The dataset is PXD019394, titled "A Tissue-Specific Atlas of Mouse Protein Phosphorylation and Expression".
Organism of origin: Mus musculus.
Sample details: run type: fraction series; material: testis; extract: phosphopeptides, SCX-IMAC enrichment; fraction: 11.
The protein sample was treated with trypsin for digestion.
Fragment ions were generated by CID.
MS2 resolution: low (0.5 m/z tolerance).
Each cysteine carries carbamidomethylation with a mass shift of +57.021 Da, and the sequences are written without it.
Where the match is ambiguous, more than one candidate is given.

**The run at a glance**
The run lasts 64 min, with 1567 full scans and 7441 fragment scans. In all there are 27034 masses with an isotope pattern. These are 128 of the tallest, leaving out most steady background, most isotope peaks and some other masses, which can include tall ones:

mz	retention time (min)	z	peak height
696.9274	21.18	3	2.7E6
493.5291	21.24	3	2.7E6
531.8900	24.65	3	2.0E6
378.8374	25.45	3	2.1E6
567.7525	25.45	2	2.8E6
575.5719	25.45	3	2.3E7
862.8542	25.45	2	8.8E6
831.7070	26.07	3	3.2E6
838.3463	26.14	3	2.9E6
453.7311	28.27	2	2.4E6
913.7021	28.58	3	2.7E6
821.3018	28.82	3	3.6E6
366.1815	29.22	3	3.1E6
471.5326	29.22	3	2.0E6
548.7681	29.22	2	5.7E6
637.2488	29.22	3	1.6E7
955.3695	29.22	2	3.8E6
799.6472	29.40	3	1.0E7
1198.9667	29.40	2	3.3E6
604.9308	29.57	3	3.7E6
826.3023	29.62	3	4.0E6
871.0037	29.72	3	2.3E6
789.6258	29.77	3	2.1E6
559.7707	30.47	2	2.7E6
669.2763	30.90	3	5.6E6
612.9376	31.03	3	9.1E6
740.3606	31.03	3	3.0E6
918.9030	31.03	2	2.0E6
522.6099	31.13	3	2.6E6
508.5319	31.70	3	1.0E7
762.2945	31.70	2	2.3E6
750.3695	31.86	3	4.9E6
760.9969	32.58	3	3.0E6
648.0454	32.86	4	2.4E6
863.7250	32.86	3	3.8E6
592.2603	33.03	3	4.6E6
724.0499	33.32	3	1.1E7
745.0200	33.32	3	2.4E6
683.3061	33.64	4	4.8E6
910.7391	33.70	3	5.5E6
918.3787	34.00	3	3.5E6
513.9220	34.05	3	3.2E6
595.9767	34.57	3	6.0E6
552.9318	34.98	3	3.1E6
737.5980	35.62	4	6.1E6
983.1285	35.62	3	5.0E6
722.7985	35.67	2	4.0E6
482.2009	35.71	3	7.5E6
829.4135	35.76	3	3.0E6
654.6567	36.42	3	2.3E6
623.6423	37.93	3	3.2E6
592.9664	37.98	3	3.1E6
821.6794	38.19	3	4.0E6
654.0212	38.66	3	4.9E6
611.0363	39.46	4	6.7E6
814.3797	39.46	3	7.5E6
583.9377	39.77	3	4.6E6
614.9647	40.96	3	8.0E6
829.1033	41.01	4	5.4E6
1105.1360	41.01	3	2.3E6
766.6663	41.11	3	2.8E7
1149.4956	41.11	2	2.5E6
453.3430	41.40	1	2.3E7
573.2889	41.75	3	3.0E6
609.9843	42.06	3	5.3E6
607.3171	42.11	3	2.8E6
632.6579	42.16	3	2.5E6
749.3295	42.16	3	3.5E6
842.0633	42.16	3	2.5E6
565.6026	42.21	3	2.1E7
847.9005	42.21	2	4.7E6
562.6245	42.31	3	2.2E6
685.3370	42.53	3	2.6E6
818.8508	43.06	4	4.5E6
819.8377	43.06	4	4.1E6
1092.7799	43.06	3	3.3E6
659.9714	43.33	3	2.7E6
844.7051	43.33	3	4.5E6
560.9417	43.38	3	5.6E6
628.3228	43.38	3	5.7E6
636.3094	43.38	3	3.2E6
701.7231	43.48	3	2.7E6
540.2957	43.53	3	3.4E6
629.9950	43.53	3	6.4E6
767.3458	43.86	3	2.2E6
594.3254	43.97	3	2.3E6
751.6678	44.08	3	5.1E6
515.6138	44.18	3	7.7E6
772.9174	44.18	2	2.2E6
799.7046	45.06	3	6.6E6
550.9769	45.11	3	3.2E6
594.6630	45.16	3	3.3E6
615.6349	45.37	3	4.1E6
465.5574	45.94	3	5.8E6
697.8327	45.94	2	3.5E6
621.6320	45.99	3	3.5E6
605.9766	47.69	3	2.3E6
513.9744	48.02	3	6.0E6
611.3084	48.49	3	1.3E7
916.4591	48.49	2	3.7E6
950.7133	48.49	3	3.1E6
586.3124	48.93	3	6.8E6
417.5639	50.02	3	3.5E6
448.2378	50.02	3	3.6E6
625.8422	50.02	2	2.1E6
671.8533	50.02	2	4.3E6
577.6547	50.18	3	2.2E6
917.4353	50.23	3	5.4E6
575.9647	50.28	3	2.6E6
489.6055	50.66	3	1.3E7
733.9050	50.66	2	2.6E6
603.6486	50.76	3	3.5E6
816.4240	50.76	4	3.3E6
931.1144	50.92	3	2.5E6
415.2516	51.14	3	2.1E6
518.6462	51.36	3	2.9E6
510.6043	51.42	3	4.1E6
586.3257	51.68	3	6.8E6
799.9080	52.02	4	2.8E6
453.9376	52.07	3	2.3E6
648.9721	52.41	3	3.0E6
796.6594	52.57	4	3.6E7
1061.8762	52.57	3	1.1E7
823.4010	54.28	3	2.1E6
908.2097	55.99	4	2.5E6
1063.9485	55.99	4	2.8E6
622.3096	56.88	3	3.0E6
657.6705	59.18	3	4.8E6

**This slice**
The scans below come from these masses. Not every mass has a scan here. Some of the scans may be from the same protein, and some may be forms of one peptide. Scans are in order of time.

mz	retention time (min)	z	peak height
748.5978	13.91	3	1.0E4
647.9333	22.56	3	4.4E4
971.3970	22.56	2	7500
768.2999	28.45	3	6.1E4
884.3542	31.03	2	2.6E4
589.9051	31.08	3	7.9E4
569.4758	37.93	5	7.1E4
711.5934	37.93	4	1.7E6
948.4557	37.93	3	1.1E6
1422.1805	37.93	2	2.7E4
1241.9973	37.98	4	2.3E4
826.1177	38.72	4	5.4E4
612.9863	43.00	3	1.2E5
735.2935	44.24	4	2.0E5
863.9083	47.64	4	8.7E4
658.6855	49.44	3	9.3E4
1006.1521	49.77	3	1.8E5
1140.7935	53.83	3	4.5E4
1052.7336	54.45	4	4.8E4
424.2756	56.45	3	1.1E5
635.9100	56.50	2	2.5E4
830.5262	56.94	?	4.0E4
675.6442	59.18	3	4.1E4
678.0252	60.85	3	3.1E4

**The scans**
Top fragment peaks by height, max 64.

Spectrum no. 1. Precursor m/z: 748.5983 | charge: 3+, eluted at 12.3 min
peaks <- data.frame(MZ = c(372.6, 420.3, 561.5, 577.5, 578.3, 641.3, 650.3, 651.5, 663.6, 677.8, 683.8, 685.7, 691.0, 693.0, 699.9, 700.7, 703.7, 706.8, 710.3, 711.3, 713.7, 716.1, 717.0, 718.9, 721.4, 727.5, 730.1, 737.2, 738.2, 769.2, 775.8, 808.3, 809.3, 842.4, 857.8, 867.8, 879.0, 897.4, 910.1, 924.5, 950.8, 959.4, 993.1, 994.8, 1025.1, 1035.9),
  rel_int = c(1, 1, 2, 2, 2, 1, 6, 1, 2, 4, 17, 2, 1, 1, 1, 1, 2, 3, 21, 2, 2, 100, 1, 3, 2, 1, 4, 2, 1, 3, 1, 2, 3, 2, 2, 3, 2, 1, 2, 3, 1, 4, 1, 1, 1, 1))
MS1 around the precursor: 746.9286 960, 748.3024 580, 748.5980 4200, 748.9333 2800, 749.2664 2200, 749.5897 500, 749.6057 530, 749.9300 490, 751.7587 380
Fragment assignments:
* 718.9 = y12^2+
* 924.5 = y15^2+ +DES(+79.97)
* 808.3 = b6
* 769.2 = b13^2+
* 577.5 = b10-98^2+
* 842.4 = b15-98^2+
* 716.1 = parent-98^3+
Proposed peptides:
#1 TKS(+79.97)DES(+79.97)GEEKNGDEDCQR [0.45]
#2 T(+79.97)KSDES(+79.97)GEEKNGDEDCQR [0.35]
#3 T(+79.97)KS(+79.97)DESGEEKNGDEDCQR [0.15]
The doubt is over which residue is modified.
From: La-related protein 1 (Larp1, Q6ZQ58)

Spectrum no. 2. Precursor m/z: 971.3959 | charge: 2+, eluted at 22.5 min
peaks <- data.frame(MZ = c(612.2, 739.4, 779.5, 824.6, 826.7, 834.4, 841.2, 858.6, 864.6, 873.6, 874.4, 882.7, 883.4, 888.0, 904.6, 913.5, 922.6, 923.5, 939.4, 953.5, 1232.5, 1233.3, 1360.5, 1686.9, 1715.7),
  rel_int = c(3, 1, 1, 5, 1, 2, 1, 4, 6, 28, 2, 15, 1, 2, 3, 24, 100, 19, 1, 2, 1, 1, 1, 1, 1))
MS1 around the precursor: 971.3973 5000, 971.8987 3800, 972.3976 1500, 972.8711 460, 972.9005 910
Fragment assignments:
* 612.2 = y6
* 779.5 = y7 +S(+79.97)
* 939.4 = b8
* 1232.5 = b11-98
* 922.6 = parent-98^2+
Proposed peptides:
#1 RVSS(+79.97)SRSVS(+79.97)GS(+79.97)PEPAAK [0.10]
#2 RVSSS(+79.97)RSVS(+79.97)GS(+79.97)PEPAAK [0.10]
#3 RVS(+79.97)SSRSVS(+79.97)GS(+79.97)PEPAAK [0.10]
#4 RVSSSRS(+79.97)VS(+79.97)GS(+79.97)PEPAAK [0.10]
The doubt is over which residue is modified.
From: Serine/arginine repetitive matrix protein 1 (Srrm1, Q52KI8), if the peptide is right

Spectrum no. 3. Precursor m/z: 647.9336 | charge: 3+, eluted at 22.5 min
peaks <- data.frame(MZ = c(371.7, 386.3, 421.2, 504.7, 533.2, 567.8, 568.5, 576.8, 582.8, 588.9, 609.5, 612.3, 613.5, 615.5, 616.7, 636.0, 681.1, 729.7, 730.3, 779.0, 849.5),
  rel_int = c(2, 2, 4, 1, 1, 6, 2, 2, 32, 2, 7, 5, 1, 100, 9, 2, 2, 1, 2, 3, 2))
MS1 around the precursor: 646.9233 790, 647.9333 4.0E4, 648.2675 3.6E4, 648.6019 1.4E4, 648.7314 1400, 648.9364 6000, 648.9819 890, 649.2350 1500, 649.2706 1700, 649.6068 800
Fragment assignments:
* 386.3 = y4
* 612.3 = y6 +PE
* 421.2 = b8-98^2+
* 616.7 = b11-98^2+
* 849.5 = b16-98^2+
* 615.5 = parent-98^3+
* 613.5 = y6 M+1
Proposed peptides:
#1 RVSSSRS(+79.97)VS(+79.97)GS(+79.97)PEPAAK [0.20]
#2 RVS(+79.97)SSRSVS(+79.97)GS(+79.97)PEPAAK [0.20]
#3 RVSS(+79.97)SRSVS(+79.97)GS(+79.97)PEPAAK [0.15]
#4 RVSSS(+79.97)RSVS(+79.97)GS(+79.97)PEPAAK [0.15]
The doubt is over which residue is modified.
From: Serine/arginine repetitive matrix protein 1 (Srrm1, Q52KI8), if the peptide is right

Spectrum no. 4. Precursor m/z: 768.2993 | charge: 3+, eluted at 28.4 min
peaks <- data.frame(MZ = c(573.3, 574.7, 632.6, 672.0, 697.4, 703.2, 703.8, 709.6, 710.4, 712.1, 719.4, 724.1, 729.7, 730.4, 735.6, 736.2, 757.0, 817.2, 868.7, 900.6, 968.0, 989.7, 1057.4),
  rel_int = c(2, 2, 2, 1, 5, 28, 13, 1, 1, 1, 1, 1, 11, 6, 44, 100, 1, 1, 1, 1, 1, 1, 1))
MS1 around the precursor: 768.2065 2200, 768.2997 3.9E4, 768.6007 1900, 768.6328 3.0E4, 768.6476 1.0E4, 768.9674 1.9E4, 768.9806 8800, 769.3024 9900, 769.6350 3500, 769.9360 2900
Fragment assignments:
* 1057.4 = b9-98
* 735.6 = parent-98^3+
Proposed peptides:
#1 ARIYS(+79.97)SDS(+79.97)DEGSEEDKAQR [0.30]
#2 ARIYS(+79.97)S(+79.97)DSDEGSEEDKAQR [0.30]
#3 ARIYSS(+79.97)DS(+79.97)DEGSEEDKAQR [0.20]
The doubt is over which residue is modified.
From: RNA polymerase-associated protein LEO1 (Leo1, Q5XJE5), if the peptide is right

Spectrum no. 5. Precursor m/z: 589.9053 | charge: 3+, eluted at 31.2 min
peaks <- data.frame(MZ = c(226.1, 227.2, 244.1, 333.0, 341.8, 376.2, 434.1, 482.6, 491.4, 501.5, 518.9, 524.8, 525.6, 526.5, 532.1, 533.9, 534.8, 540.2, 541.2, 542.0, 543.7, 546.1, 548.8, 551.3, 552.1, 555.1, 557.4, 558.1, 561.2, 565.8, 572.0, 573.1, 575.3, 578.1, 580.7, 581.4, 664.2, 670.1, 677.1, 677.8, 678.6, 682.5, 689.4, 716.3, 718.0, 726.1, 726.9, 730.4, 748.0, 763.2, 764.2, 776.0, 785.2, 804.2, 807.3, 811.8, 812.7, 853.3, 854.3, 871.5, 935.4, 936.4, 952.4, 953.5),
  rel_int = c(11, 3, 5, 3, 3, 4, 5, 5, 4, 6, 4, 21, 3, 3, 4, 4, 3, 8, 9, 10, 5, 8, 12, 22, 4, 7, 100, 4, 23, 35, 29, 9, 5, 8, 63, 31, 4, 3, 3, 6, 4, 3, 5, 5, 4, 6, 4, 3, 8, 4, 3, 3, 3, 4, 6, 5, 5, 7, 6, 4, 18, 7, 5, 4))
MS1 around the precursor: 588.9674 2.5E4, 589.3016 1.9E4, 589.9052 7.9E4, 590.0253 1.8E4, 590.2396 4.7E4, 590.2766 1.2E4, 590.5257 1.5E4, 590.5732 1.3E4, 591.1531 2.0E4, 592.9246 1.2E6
Fragment assignments:
* 561.2 = y5
* 689.4 = y6 +Q
* 543.7 = y9^2+ +S(+79.97)DD
* 244.1 = b2 +KD
* 540.2 = b8^2+
* 226.1 = b2-18
* 664.2 = b5-18
* 376.2 = b6-98^2+
* 491.4 = b8-98^2+
* 555.1 = b9-98^2+
* 541.2 = b13^3+ or y13-18^3+
* 557.4 = parent-98^3+
Proposed peptides:
#1 KDRS(+79.97)DS(+79.97)DDQMLVAK [0.99]
From: G patch domain-containing protein 2 (Gpatch2, Q7TQC7)

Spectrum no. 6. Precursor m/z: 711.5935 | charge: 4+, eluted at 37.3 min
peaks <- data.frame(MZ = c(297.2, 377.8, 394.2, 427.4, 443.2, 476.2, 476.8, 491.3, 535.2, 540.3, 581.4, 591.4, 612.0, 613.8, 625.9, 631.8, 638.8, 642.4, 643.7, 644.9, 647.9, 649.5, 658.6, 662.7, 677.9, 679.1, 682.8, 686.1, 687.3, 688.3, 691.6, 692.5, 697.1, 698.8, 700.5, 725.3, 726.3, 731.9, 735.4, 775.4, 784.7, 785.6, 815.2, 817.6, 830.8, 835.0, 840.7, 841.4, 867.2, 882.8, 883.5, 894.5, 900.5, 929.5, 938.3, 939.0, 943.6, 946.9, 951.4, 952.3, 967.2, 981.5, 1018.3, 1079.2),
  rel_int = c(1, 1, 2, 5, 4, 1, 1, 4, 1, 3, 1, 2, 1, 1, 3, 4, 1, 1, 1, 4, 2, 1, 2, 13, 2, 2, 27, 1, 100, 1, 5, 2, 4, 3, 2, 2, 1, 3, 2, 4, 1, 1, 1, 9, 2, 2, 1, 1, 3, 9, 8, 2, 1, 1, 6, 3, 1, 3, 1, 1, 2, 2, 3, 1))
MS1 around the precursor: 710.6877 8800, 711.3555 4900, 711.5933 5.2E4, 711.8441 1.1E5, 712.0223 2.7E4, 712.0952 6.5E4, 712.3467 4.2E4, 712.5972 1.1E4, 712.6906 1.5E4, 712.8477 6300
Fragment assignments:
* 443.2 = y4
* 731.9 = y13^2+
* 775.4 = y14^2+ +S
* 882.8 = y16^2+ +SQ
* 946.9 = y17^2+ +Q
* 631.8 = y17^3+
* 697.1 = y19^3+ +PV
* 817.6 = y22^3+ +PPS(+79.97)
* 427.4 = b9-98^2+
* 1018.3 = b19-98^2+
* 687.3 = parent-98^4+
Proposed peptides:
#1 KPPAPPS(+79.97)PVQSQSPSTNWS(+79.97)PAVPAKK [0.85]
#2 KPPAPPS(+79.97)PVQSQSPS(+79.97)TNWSPAVPAKK [0.05]
The doubt is over which residue is modified.
From: Serine/arginine repetitive matrix protein 1 (Srrm1, Q52KI8)

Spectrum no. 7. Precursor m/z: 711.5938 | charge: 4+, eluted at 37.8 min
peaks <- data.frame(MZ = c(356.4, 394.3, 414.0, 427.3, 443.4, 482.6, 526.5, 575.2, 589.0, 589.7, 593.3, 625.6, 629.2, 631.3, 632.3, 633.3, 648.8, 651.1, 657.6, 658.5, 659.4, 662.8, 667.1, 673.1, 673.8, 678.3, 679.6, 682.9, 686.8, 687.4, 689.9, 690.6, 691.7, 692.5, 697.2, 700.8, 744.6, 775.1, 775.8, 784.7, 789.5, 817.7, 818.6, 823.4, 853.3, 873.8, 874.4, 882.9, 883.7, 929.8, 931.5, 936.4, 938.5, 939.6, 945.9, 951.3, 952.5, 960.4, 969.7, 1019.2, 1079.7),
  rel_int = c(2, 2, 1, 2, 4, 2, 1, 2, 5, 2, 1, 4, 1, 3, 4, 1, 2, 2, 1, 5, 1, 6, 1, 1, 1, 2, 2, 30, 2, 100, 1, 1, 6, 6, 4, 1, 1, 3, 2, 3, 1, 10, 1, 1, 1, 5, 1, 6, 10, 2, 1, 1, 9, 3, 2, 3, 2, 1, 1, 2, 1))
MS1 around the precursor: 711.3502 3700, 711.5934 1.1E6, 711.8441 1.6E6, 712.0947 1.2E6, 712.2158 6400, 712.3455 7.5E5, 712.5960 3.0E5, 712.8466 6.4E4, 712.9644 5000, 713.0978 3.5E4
Fragment assignments:
* 443.4 = y4
* 882.9 = y16^2+
* 817.7 = y22^3+
* 394.3 = b4
* 687.4 = parent-98^4+
Proposed peptides:
#1 KPPAPPS(+79.97)PVQSQS(+79.97)PSTNWSPAVPAKK [0.45]
#2 KPPAPPS(+79.97)PVQSQSPSTNWS(+79.97)PAVPAKK [0.20]
#3 KPPAPPS(+79.97)PVQS(+79.97)QSPSTNWSPAVPAKK [0.10]
The doubt is over which residue is modified.
From: Serine/arginine repetitive matrix protein 1 (Srrm1, Q52KI8), if the peptide is right

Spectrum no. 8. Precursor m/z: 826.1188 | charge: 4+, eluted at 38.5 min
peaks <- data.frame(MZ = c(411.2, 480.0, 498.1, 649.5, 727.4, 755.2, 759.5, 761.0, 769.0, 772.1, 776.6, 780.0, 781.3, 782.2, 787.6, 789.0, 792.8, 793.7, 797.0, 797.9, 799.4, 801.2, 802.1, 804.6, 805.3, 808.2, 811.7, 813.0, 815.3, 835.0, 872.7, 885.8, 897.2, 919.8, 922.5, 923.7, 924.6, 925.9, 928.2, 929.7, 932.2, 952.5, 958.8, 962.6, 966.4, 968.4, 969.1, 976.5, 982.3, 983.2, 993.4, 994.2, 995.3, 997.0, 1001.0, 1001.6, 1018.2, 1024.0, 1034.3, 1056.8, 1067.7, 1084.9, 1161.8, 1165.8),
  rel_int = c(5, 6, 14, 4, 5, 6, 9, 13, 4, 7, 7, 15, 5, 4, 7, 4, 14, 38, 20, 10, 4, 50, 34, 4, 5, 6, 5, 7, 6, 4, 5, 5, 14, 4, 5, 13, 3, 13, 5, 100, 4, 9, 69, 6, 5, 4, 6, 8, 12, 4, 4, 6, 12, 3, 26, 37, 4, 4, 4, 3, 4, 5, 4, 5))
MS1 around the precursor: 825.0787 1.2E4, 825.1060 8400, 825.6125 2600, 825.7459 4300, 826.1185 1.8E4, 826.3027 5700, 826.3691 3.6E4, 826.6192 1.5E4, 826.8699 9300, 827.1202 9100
Fragment assignments:
* 966.4 = y10
* 780.0 = y15^2+
* 759.5 = y21^3+
* 929.7 = y26^3+
* 982.3 = y28^3+ +AS
* 799.4 = b10
* 995.3 = y29-18^3+
* 498.1 = b7-18
* 897.2 = y25^3+ or y26-98^3+
* 958.8 = y27^3+ or b30-98^3+
* 801.2 = parent-98^4+
Proposed peptides:
#1 GGGEGASPADARFPEDQTPITNS(+79.97)PASAGDHVGR [0.40]
#2 GGGEGAS(+79.97)PADARFPEDQTPITNSPASAGDHVGR [0.35]
#3 GGGEGASPADARFPEDQT(+79.97)PITNSPASAGDHVGR [0.05]
The doubt is over which residue is modified.
From: Coiled-coil domain-containing protein 13 (Ccdc13, D3YV10), if the peptide is right

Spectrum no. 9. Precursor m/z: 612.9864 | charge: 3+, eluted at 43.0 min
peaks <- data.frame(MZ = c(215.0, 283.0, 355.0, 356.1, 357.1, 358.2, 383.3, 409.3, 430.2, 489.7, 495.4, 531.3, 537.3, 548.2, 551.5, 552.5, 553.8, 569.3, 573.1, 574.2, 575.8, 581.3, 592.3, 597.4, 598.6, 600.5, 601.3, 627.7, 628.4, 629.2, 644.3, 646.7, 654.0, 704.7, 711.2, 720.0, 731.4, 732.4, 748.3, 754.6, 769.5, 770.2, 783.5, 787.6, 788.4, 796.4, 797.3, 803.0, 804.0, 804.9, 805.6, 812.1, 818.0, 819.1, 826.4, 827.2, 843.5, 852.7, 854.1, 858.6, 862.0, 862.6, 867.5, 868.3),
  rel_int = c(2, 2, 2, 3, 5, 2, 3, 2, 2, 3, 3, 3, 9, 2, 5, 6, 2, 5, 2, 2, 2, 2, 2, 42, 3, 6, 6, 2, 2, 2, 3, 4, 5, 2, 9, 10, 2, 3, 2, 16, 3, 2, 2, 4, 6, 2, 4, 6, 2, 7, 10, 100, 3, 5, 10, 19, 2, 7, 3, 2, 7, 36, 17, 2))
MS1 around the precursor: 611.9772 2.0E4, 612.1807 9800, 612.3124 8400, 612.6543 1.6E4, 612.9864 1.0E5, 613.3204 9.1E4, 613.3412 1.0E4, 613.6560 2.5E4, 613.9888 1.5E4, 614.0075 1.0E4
Fragment assignments:
* 553.8 = y9^2+
* 597.4 = y10^2+ +S
* 711.2 = y12^2+ +NI
* 754.6 = y13^2+ +S
* 812.1 = y14^2+ +D
* 862.6 = y15^2+ +T
* 215.0 = b2 +IT
* 644.3 = b6
* 731.4 = b7 +S
Proposed peptides:
#1 ITDSNISEVLHPEVQR [0.99]
From: Protein AMN1 homolog (Amn1, B8JKV0)

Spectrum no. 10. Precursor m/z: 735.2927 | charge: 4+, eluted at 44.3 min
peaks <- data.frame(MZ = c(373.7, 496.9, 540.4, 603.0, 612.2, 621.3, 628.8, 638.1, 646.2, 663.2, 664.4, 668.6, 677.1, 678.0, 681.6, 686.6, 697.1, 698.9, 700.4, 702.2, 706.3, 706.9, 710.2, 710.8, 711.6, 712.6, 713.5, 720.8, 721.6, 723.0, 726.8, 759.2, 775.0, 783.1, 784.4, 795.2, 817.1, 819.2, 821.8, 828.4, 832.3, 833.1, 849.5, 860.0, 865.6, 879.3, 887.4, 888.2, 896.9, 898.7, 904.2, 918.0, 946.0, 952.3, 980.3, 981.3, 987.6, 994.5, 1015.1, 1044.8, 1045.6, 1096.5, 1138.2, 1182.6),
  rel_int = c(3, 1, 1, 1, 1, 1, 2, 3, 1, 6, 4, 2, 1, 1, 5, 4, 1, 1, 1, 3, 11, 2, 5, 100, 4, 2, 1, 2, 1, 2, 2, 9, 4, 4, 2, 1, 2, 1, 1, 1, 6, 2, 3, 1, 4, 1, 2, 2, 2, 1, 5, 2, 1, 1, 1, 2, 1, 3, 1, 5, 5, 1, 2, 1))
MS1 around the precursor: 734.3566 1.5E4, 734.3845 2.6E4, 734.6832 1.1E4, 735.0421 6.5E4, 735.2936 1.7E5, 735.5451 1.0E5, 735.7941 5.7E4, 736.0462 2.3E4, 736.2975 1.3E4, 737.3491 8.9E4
Fragment assignments:
* 373.7 = y6^2+
* 775.0 = y12^2+
* 1044.8 = y16^2+
* 759.2 = y17^3+ +W
* 663.2 = b6
* 849.5 = b7 +W
* 710.8 = parent-98^4+
Proposed peptides:
#1 KNTFTAWS(+79.97)EEDSDY(+79.97)EIDDRDVNK as its M+1 isotope [0.40]
#2 KNTFTAWS(+79.97)EEDS(+79.97)DYEIDDRDVNK as its M+1 isotope [0.35]
The doubt is over which residue is modified.
From: La-related protein 1 (Larp1, Q6ZQ58), if the peptide is right

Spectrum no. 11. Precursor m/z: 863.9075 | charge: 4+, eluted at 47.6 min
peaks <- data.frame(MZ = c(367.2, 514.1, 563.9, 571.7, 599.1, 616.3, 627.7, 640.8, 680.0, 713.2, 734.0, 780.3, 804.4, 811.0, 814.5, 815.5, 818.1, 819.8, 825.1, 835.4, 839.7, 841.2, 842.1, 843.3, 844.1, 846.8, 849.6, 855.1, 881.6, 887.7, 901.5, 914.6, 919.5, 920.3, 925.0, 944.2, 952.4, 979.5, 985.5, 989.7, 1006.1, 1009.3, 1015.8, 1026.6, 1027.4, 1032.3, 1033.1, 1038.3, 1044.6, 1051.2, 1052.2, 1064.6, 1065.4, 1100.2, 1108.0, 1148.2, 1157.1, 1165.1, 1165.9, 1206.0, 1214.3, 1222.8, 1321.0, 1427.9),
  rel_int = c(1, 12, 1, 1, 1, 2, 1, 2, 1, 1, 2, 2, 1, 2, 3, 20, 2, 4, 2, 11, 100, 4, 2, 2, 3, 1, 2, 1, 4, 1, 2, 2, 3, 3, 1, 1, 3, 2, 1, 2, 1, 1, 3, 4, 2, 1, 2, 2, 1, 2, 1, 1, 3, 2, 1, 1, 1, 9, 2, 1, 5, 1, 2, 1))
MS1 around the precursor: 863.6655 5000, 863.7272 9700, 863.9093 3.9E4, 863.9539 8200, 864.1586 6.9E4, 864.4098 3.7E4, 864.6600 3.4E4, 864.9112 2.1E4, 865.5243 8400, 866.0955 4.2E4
Fragment assignments:
* 814.5 = y7
* 1026.6 = y9 +PD
* 514.1 = y9^2+
* 914.6 = y24^3+
* 919.5 = y25-98^3+
* 1165.1 = b21-98^2+
* 839.7 = parent-98^4+
Proposed peptides:
#1 IKEEVLS(+79.97)ES(+79.97)ETEAHQDAAALDPDVVIKVEK [0.45]
#2 IKEEVLS(+79.97)ESET(+79.97)EAHQDAAALDPDVVIKVEK [0.30]
#3 IKEEVLSES(+79.97)ET(+79.97)EAHQDAAALDPDVVIKVEK [0.20]
The doubt is over which residue is modified.
From: Anaphase-promoting complex subunit 4 (Anapc4, Q91W96)

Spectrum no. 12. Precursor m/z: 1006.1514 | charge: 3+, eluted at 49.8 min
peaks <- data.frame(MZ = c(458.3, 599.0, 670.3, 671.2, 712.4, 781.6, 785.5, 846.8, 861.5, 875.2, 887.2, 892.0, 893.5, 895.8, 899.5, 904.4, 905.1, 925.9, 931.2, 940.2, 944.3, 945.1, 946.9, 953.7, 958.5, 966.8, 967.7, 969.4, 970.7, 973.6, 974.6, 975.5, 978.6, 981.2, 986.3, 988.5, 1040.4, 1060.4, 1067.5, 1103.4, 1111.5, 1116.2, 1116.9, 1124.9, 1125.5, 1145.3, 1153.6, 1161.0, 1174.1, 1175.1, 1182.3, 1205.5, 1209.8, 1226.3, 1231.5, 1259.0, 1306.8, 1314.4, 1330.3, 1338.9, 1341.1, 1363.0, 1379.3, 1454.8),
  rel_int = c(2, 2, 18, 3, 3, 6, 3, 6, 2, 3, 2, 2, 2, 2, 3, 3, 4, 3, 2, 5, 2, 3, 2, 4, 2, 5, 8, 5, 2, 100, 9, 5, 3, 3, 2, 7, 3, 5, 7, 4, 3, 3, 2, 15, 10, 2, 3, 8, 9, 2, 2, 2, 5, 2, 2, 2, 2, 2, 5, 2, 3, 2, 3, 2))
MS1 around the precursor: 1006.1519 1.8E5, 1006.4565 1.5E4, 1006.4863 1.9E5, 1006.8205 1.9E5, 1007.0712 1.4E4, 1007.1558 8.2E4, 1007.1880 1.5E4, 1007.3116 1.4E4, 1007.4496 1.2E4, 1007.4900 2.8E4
Fragment assignments:
* 458.3 = y4
* 670.3 = y6 +PD
* 969.4 = y9 +ALD
* 1040.4 = y10 +A
* 1111.5 = y11 +A
* 1259.0 = y23^2+
* 712.4 = b6
* 895.8 = b15^2+
* 1174.1 = b21^2+
* 1161.0 = y22-98^2+
* 904.4 = b16-98^2+
* 1124.9 = b21-98^2+
* 1330.3 = b25-98^2+
* 973.6 = parent-98^3+
* 671.2 = y6 M+1
Proposed peptides:
#1 IKEEVLS(+79.97)ESETEAHQDAAALDPDVVIK [0.55]
#2 IKEEVLSES(+79.97)ETEAHQDAAALDPDVVIK [0.30]
#3 IKEEVLSESET(+79.97)EAHQDAAALDPDVVIK [0.10]
The doubt is over which residue is modified.
From: Anaphase-promoting complex subunit 4 (Anapc4, Q91W96)

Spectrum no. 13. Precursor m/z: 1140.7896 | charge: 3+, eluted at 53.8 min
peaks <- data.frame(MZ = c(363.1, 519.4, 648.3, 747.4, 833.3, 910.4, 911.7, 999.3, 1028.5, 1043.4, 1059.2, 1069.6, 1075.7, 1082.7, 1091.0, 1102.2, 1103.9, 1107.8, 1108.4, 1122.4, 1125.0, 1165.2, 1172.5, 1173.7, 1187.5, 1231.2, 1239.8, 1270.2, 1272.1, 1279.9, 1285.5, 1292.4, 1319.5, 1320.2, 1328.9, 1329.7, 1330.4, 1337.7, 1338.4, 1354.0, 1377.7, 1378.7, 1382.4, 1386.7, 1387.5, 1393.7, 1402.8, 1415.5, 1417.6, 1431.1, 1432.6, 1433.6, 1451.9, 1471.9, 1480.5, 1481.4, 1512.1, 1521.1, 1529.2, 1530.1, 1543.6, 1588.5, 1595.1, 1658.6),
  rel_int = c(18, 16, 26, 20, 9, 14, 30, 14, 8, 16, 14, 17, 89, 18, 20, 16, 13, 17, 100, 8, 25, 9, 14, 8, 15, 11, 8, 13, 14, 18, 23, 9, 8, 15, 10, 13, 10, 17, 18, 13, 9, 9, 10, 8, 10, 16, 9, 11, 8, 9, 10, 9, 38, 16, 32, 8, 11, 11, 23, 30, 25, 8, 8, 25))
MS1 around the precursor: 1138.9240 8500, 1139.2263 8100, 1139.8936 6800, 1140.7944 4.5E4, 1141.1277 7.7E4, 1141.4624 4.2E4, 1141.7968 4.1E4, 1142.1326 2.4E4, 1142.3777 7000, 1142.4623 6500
Fragment assignments:
* 363.1 = y3 +ESK
* 648.3 = y6 +EGV
* 747.4 = y7 +V
* 1122.4 = y10 +EDM
* 1125.0 = y18^2+
* 910.4 = b8
* 1172.5 = b10 +FD
* 1285.5 = b11 +I
* 1543.6 = b13 +EE
* 1658.6 = b14 +D
* 911.7 = b15^2+ +Y
* 1272.1 = b20^2+
* 1337.7 = b21^2+ +M
* 1387.5 = b22^2+ +V
* 1451.9 = b23^2+ +E
* 1530.1 = b25^2+ +GV
* 1075.7 = y18-98^2+
* 1043.4 = b17-98^2+
* 1431.1 = b24-98^2+
* 1588.5 = b27-98^2+
* 1480.5 = b24^2+ or b25-98^2+
* 1108.4 = parent-98^3+
Proposed peptides:
#1 IREPGEVEFDIEEDYT(+79.97)T(+79.97)DEDMVEGVESK [0.50]
#2 IREPGEVEFDIEEDY(+79.97)T(+79.97)TDEDMVEGVESK [0.30]
#3 IREPGEVEFDIEEDY(+79.97)TT(+79.97)DEDMVEGVESK [0.15]
The doubt is over which residue is modified.
From: Histone lysine demethylase PHF8 (Phf8, Q80TJ7)

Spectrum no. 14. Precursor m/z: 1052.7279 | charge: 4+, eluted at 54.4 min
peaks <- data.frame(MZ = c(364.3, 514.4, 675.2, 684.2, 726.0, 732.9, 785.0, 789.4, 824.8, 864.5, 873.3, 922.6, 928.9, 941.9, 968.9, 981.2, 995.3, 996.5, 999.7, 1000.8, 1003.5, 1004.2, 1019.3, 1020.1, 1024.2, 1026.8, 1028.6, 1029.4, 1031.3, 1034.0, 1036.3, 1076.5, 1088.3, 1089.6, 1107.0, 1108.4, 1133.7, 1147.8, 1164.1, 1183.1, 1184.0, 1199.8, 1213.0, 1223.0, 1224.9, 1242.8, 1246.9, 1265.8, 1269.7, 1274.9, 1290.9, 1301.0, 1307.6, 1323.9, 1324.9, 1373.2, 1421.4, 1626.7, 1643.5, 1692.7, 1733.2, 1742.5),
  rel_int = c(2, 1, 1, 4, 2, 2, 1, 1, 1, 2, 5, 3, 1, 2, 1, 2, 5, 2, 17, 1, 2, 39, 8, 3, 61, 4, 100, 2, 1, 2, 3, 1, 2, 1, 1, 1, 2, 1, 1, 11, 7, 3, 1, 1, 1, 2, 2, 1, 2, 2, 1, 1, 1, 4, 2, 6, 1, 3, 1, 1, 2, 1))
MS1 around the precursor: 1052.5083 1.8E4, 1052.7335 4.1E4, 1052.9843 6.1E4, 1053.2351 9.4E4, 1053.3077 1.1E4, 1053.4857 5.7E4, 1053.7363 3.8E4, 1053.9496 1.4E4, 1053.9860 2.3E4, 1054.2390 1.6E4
Fragment assignments:
* 1133.7 = b20^2+
* 1183.1 = b21^2+ +V
* 684.2 = y13-98^2+
* 1323.9 = b24-98^2+
* 1024.2 = b28-18^3+
* 1199.8 = b33-98^3+
* 1028.6 = parent-98^4+
Proposed peptides:
#1 SGFARPGDLEFEDFSQVINRVPS(+79.97)DSSLGT(+79.97)PDGRPELR [0.40]
#2 SGFARPGDLEFEDFSQVINRVPS(+79.97)DSS(+79.97)LGTPDGRPELR [0.20]
#3 SGFARPGDLEFEDFSQVINRVPS(+79.97)DS(+79.97)SLGTPDGRPELR [0.20]
The doubt is over which residue is modified.
From: Cdc42-interacting protein 4 (Trip10, Q8CJ53), if the peptide is right

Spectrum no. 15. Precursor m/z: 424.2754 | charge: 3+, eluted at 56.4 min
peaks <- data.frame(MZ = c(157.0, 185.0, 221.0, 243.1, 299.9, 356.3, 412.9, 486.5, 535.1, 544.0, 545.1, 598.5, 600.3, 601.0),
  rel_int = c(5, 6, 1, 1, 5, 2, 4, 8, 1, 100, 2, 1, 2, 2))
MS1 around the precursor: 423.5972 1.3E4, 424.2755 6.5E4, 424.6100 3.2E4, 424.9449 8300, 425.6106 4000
Fragment assignments:
* 412.9 = y7^2+
* 486.5 = y8^2+ +F
* 544.0 = y9^2+ +D
* 600.3 = y10^2+ +L
* 185.0 = b2 +AL
* 157.0 = a2
Proposed peptides:
#1 ALDFILPLIKK [0.99]
From: Collagen alpha-5(VI) chain (Col6a5, A6H584)

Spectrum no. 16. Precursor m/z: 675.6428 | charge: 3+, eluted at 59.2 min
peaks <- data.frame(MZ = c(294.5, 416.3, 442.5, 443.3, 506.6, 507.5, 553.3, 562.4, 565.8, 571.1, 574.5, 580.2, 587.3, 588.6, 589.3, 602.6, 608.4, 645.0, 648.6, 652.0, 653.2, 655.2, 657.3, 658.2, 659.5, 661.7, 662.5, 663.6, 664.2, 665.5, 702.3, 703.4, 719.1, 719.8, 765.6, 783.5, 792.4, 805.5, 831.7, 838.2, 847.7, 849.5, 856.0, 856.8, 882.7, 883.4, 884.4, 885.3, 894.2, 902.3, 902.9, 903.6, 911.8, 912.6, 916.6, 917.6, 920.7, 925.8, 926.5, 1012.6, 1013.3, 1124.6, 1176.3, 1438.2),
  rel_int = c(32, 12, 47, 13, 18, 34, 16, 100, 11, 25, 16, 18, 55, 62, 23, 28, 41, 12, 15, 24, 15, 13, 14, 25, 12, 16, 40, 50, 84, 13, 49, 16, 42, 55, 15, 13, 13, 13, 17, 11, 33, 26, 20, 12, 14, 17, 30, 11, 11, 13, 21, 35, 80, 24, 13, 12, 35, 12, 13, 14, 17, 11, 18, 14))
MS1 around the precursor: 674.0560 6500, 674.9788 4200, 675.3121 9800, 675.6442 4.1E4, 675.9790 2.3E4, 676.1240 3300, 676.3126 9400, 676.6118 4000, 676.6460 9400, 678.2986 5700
Fragment assignments:
* 587.3 = y5
* 294.5 = y5^2+
* 702.3 = y6 +D
* 849.5 = y7 +M(+15.99)
* 920.7 = y8 +A
* 831.7 = y13^2+
* 553.3 = b8^2+
* 588.6 = b9^2+ +A
* 662.5 = b10^2+ +M(+15.99)
* 719.8 = b11^2+ +D
* 882.7 = b14^2+ +VPE
* 925.8 = b15^2+ +S
* 703.4 = y6 M+1
Proposed peptides:
#1 TVYRTQY(+79.97)LAM(+15.99)DVPESR [0.90]
From: Uromodulin-like 1 (Umodl1, Q5DID3)

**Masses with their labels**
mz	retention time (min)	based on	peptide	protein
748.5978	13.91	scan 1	TKS(+79.97)DES(+79.97)GEEKNGDEDCQR (site uncertain)	Larp1
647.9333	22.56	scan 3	RVSSSRS(+79.97)VS(+79.97)GS(+79.97)PEPAAK (only a guess)	Srrm1, if the peptide is right
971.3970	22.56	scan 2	RVSS(+79.97)SRSVS(+79.97)GS(+79.97)PEPAAK (only a guess)	Srrm1, if the peptide is right
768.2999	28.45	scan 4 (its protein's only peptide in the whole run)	ARIYS(+79.97)SDS(+79.97)DEGSEEDKAQR (only a guess)	Leo1, if the peptide is right (rests on one peptide)
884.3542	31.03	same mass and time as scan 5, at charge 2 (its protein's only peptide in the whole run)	KDRS(+79.97)DS(+79.97)DDQMLVAK	Gpatch2 (rests on one peptide)
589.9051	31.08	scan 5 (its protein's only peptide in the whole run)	KDRS(+79.97)DS(+79.97)DDQMLVAK	Gpatch2 (rests on one peptide)
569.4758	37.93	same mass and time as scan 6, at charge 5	KPPAPPS(+79.97)PVQSQSPSTNWS(+79.97)PAVPAKK (site uncertain)	Srrm1
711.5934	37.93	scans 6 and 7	KPPAPPS(+79.97)PVQSQSPSTNWS(+79.97)PAVPAKK (site uncertain)	Srrm1
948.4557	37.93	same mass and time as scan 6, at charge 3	KPPAPPS(+79.97)PVQSQSPSTNWS(+79.97)PAVPAKK (site uncertain)	Srrm1
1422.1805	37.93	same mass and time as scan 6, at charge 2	KPPAPPS(+79.97)PVQSQSPSTNWS(+79.97)PAVPAKK (site uncertain)	Srrm1
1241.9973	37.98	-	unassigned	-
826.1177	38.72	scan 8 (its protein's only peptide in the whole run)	GGGEGASPADARFPEDQTPITNS(+79.97)PASAGDHVGR (only a guess)	Ccdc13, if the peptide is right (rests on one peptide)
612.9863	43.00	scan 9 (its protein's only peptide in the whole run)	ITDSNISEVLHPEVQR	Amn1 (rests on one peptide)
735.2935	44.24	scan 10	KNTFTAWS(+79.97)EEDSDY(+79.97)EIDDRDVNK as its M+1 isotope (only a guess)	Larp1, if the peptide is right
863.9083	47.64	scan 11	IKEEVLS(+79.97)ES(+79.97)ETEAHQDAAALDPDVVIKVEK (site uncertain)	Anapc4
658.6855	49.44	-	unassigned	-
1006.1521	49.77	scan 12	IKEEVLS(+79.97)ESETEAHQDAAALDPDVVIK (site uncertain)	Anapc4
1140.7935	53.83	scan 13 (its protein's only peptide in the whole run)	IREPGEVEFDIEEDYT(+79.97)T(+79.97)DEDMVEGVESK (site uncertain)	Phf8 (rests on one peptide)
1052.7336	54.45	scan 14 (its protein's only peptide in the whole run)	SGFARPGDLEFEDFSQVINRVPS(+79.97)DSSLGT(+79.97)PDGRPELR (only a guess)	Trip10, if the peptide is right (rests on one peptide)
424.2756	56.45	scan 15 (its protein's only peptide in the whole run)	ALDFILPLIKK	Col6a5 (rests on one peptide)
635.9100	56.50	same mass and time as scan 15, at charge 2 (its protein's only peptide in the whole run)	ALDFILPLIKK	Col6a5 (rests on one peptide)
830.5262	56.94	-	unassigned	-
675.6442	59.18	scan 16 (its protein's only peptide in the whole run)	TVYRTQY(+79.97)LAM(+15.99)DVPESR	Umodl1 (rests on one peptide)
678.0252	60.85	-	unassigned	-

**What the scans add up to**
- Scans 11 and 12: 2 peptides of Anaphase-promoting complex subunit 4 (Anapc4, Q91W96). These scans cover residues 771-800 of its 807 residues.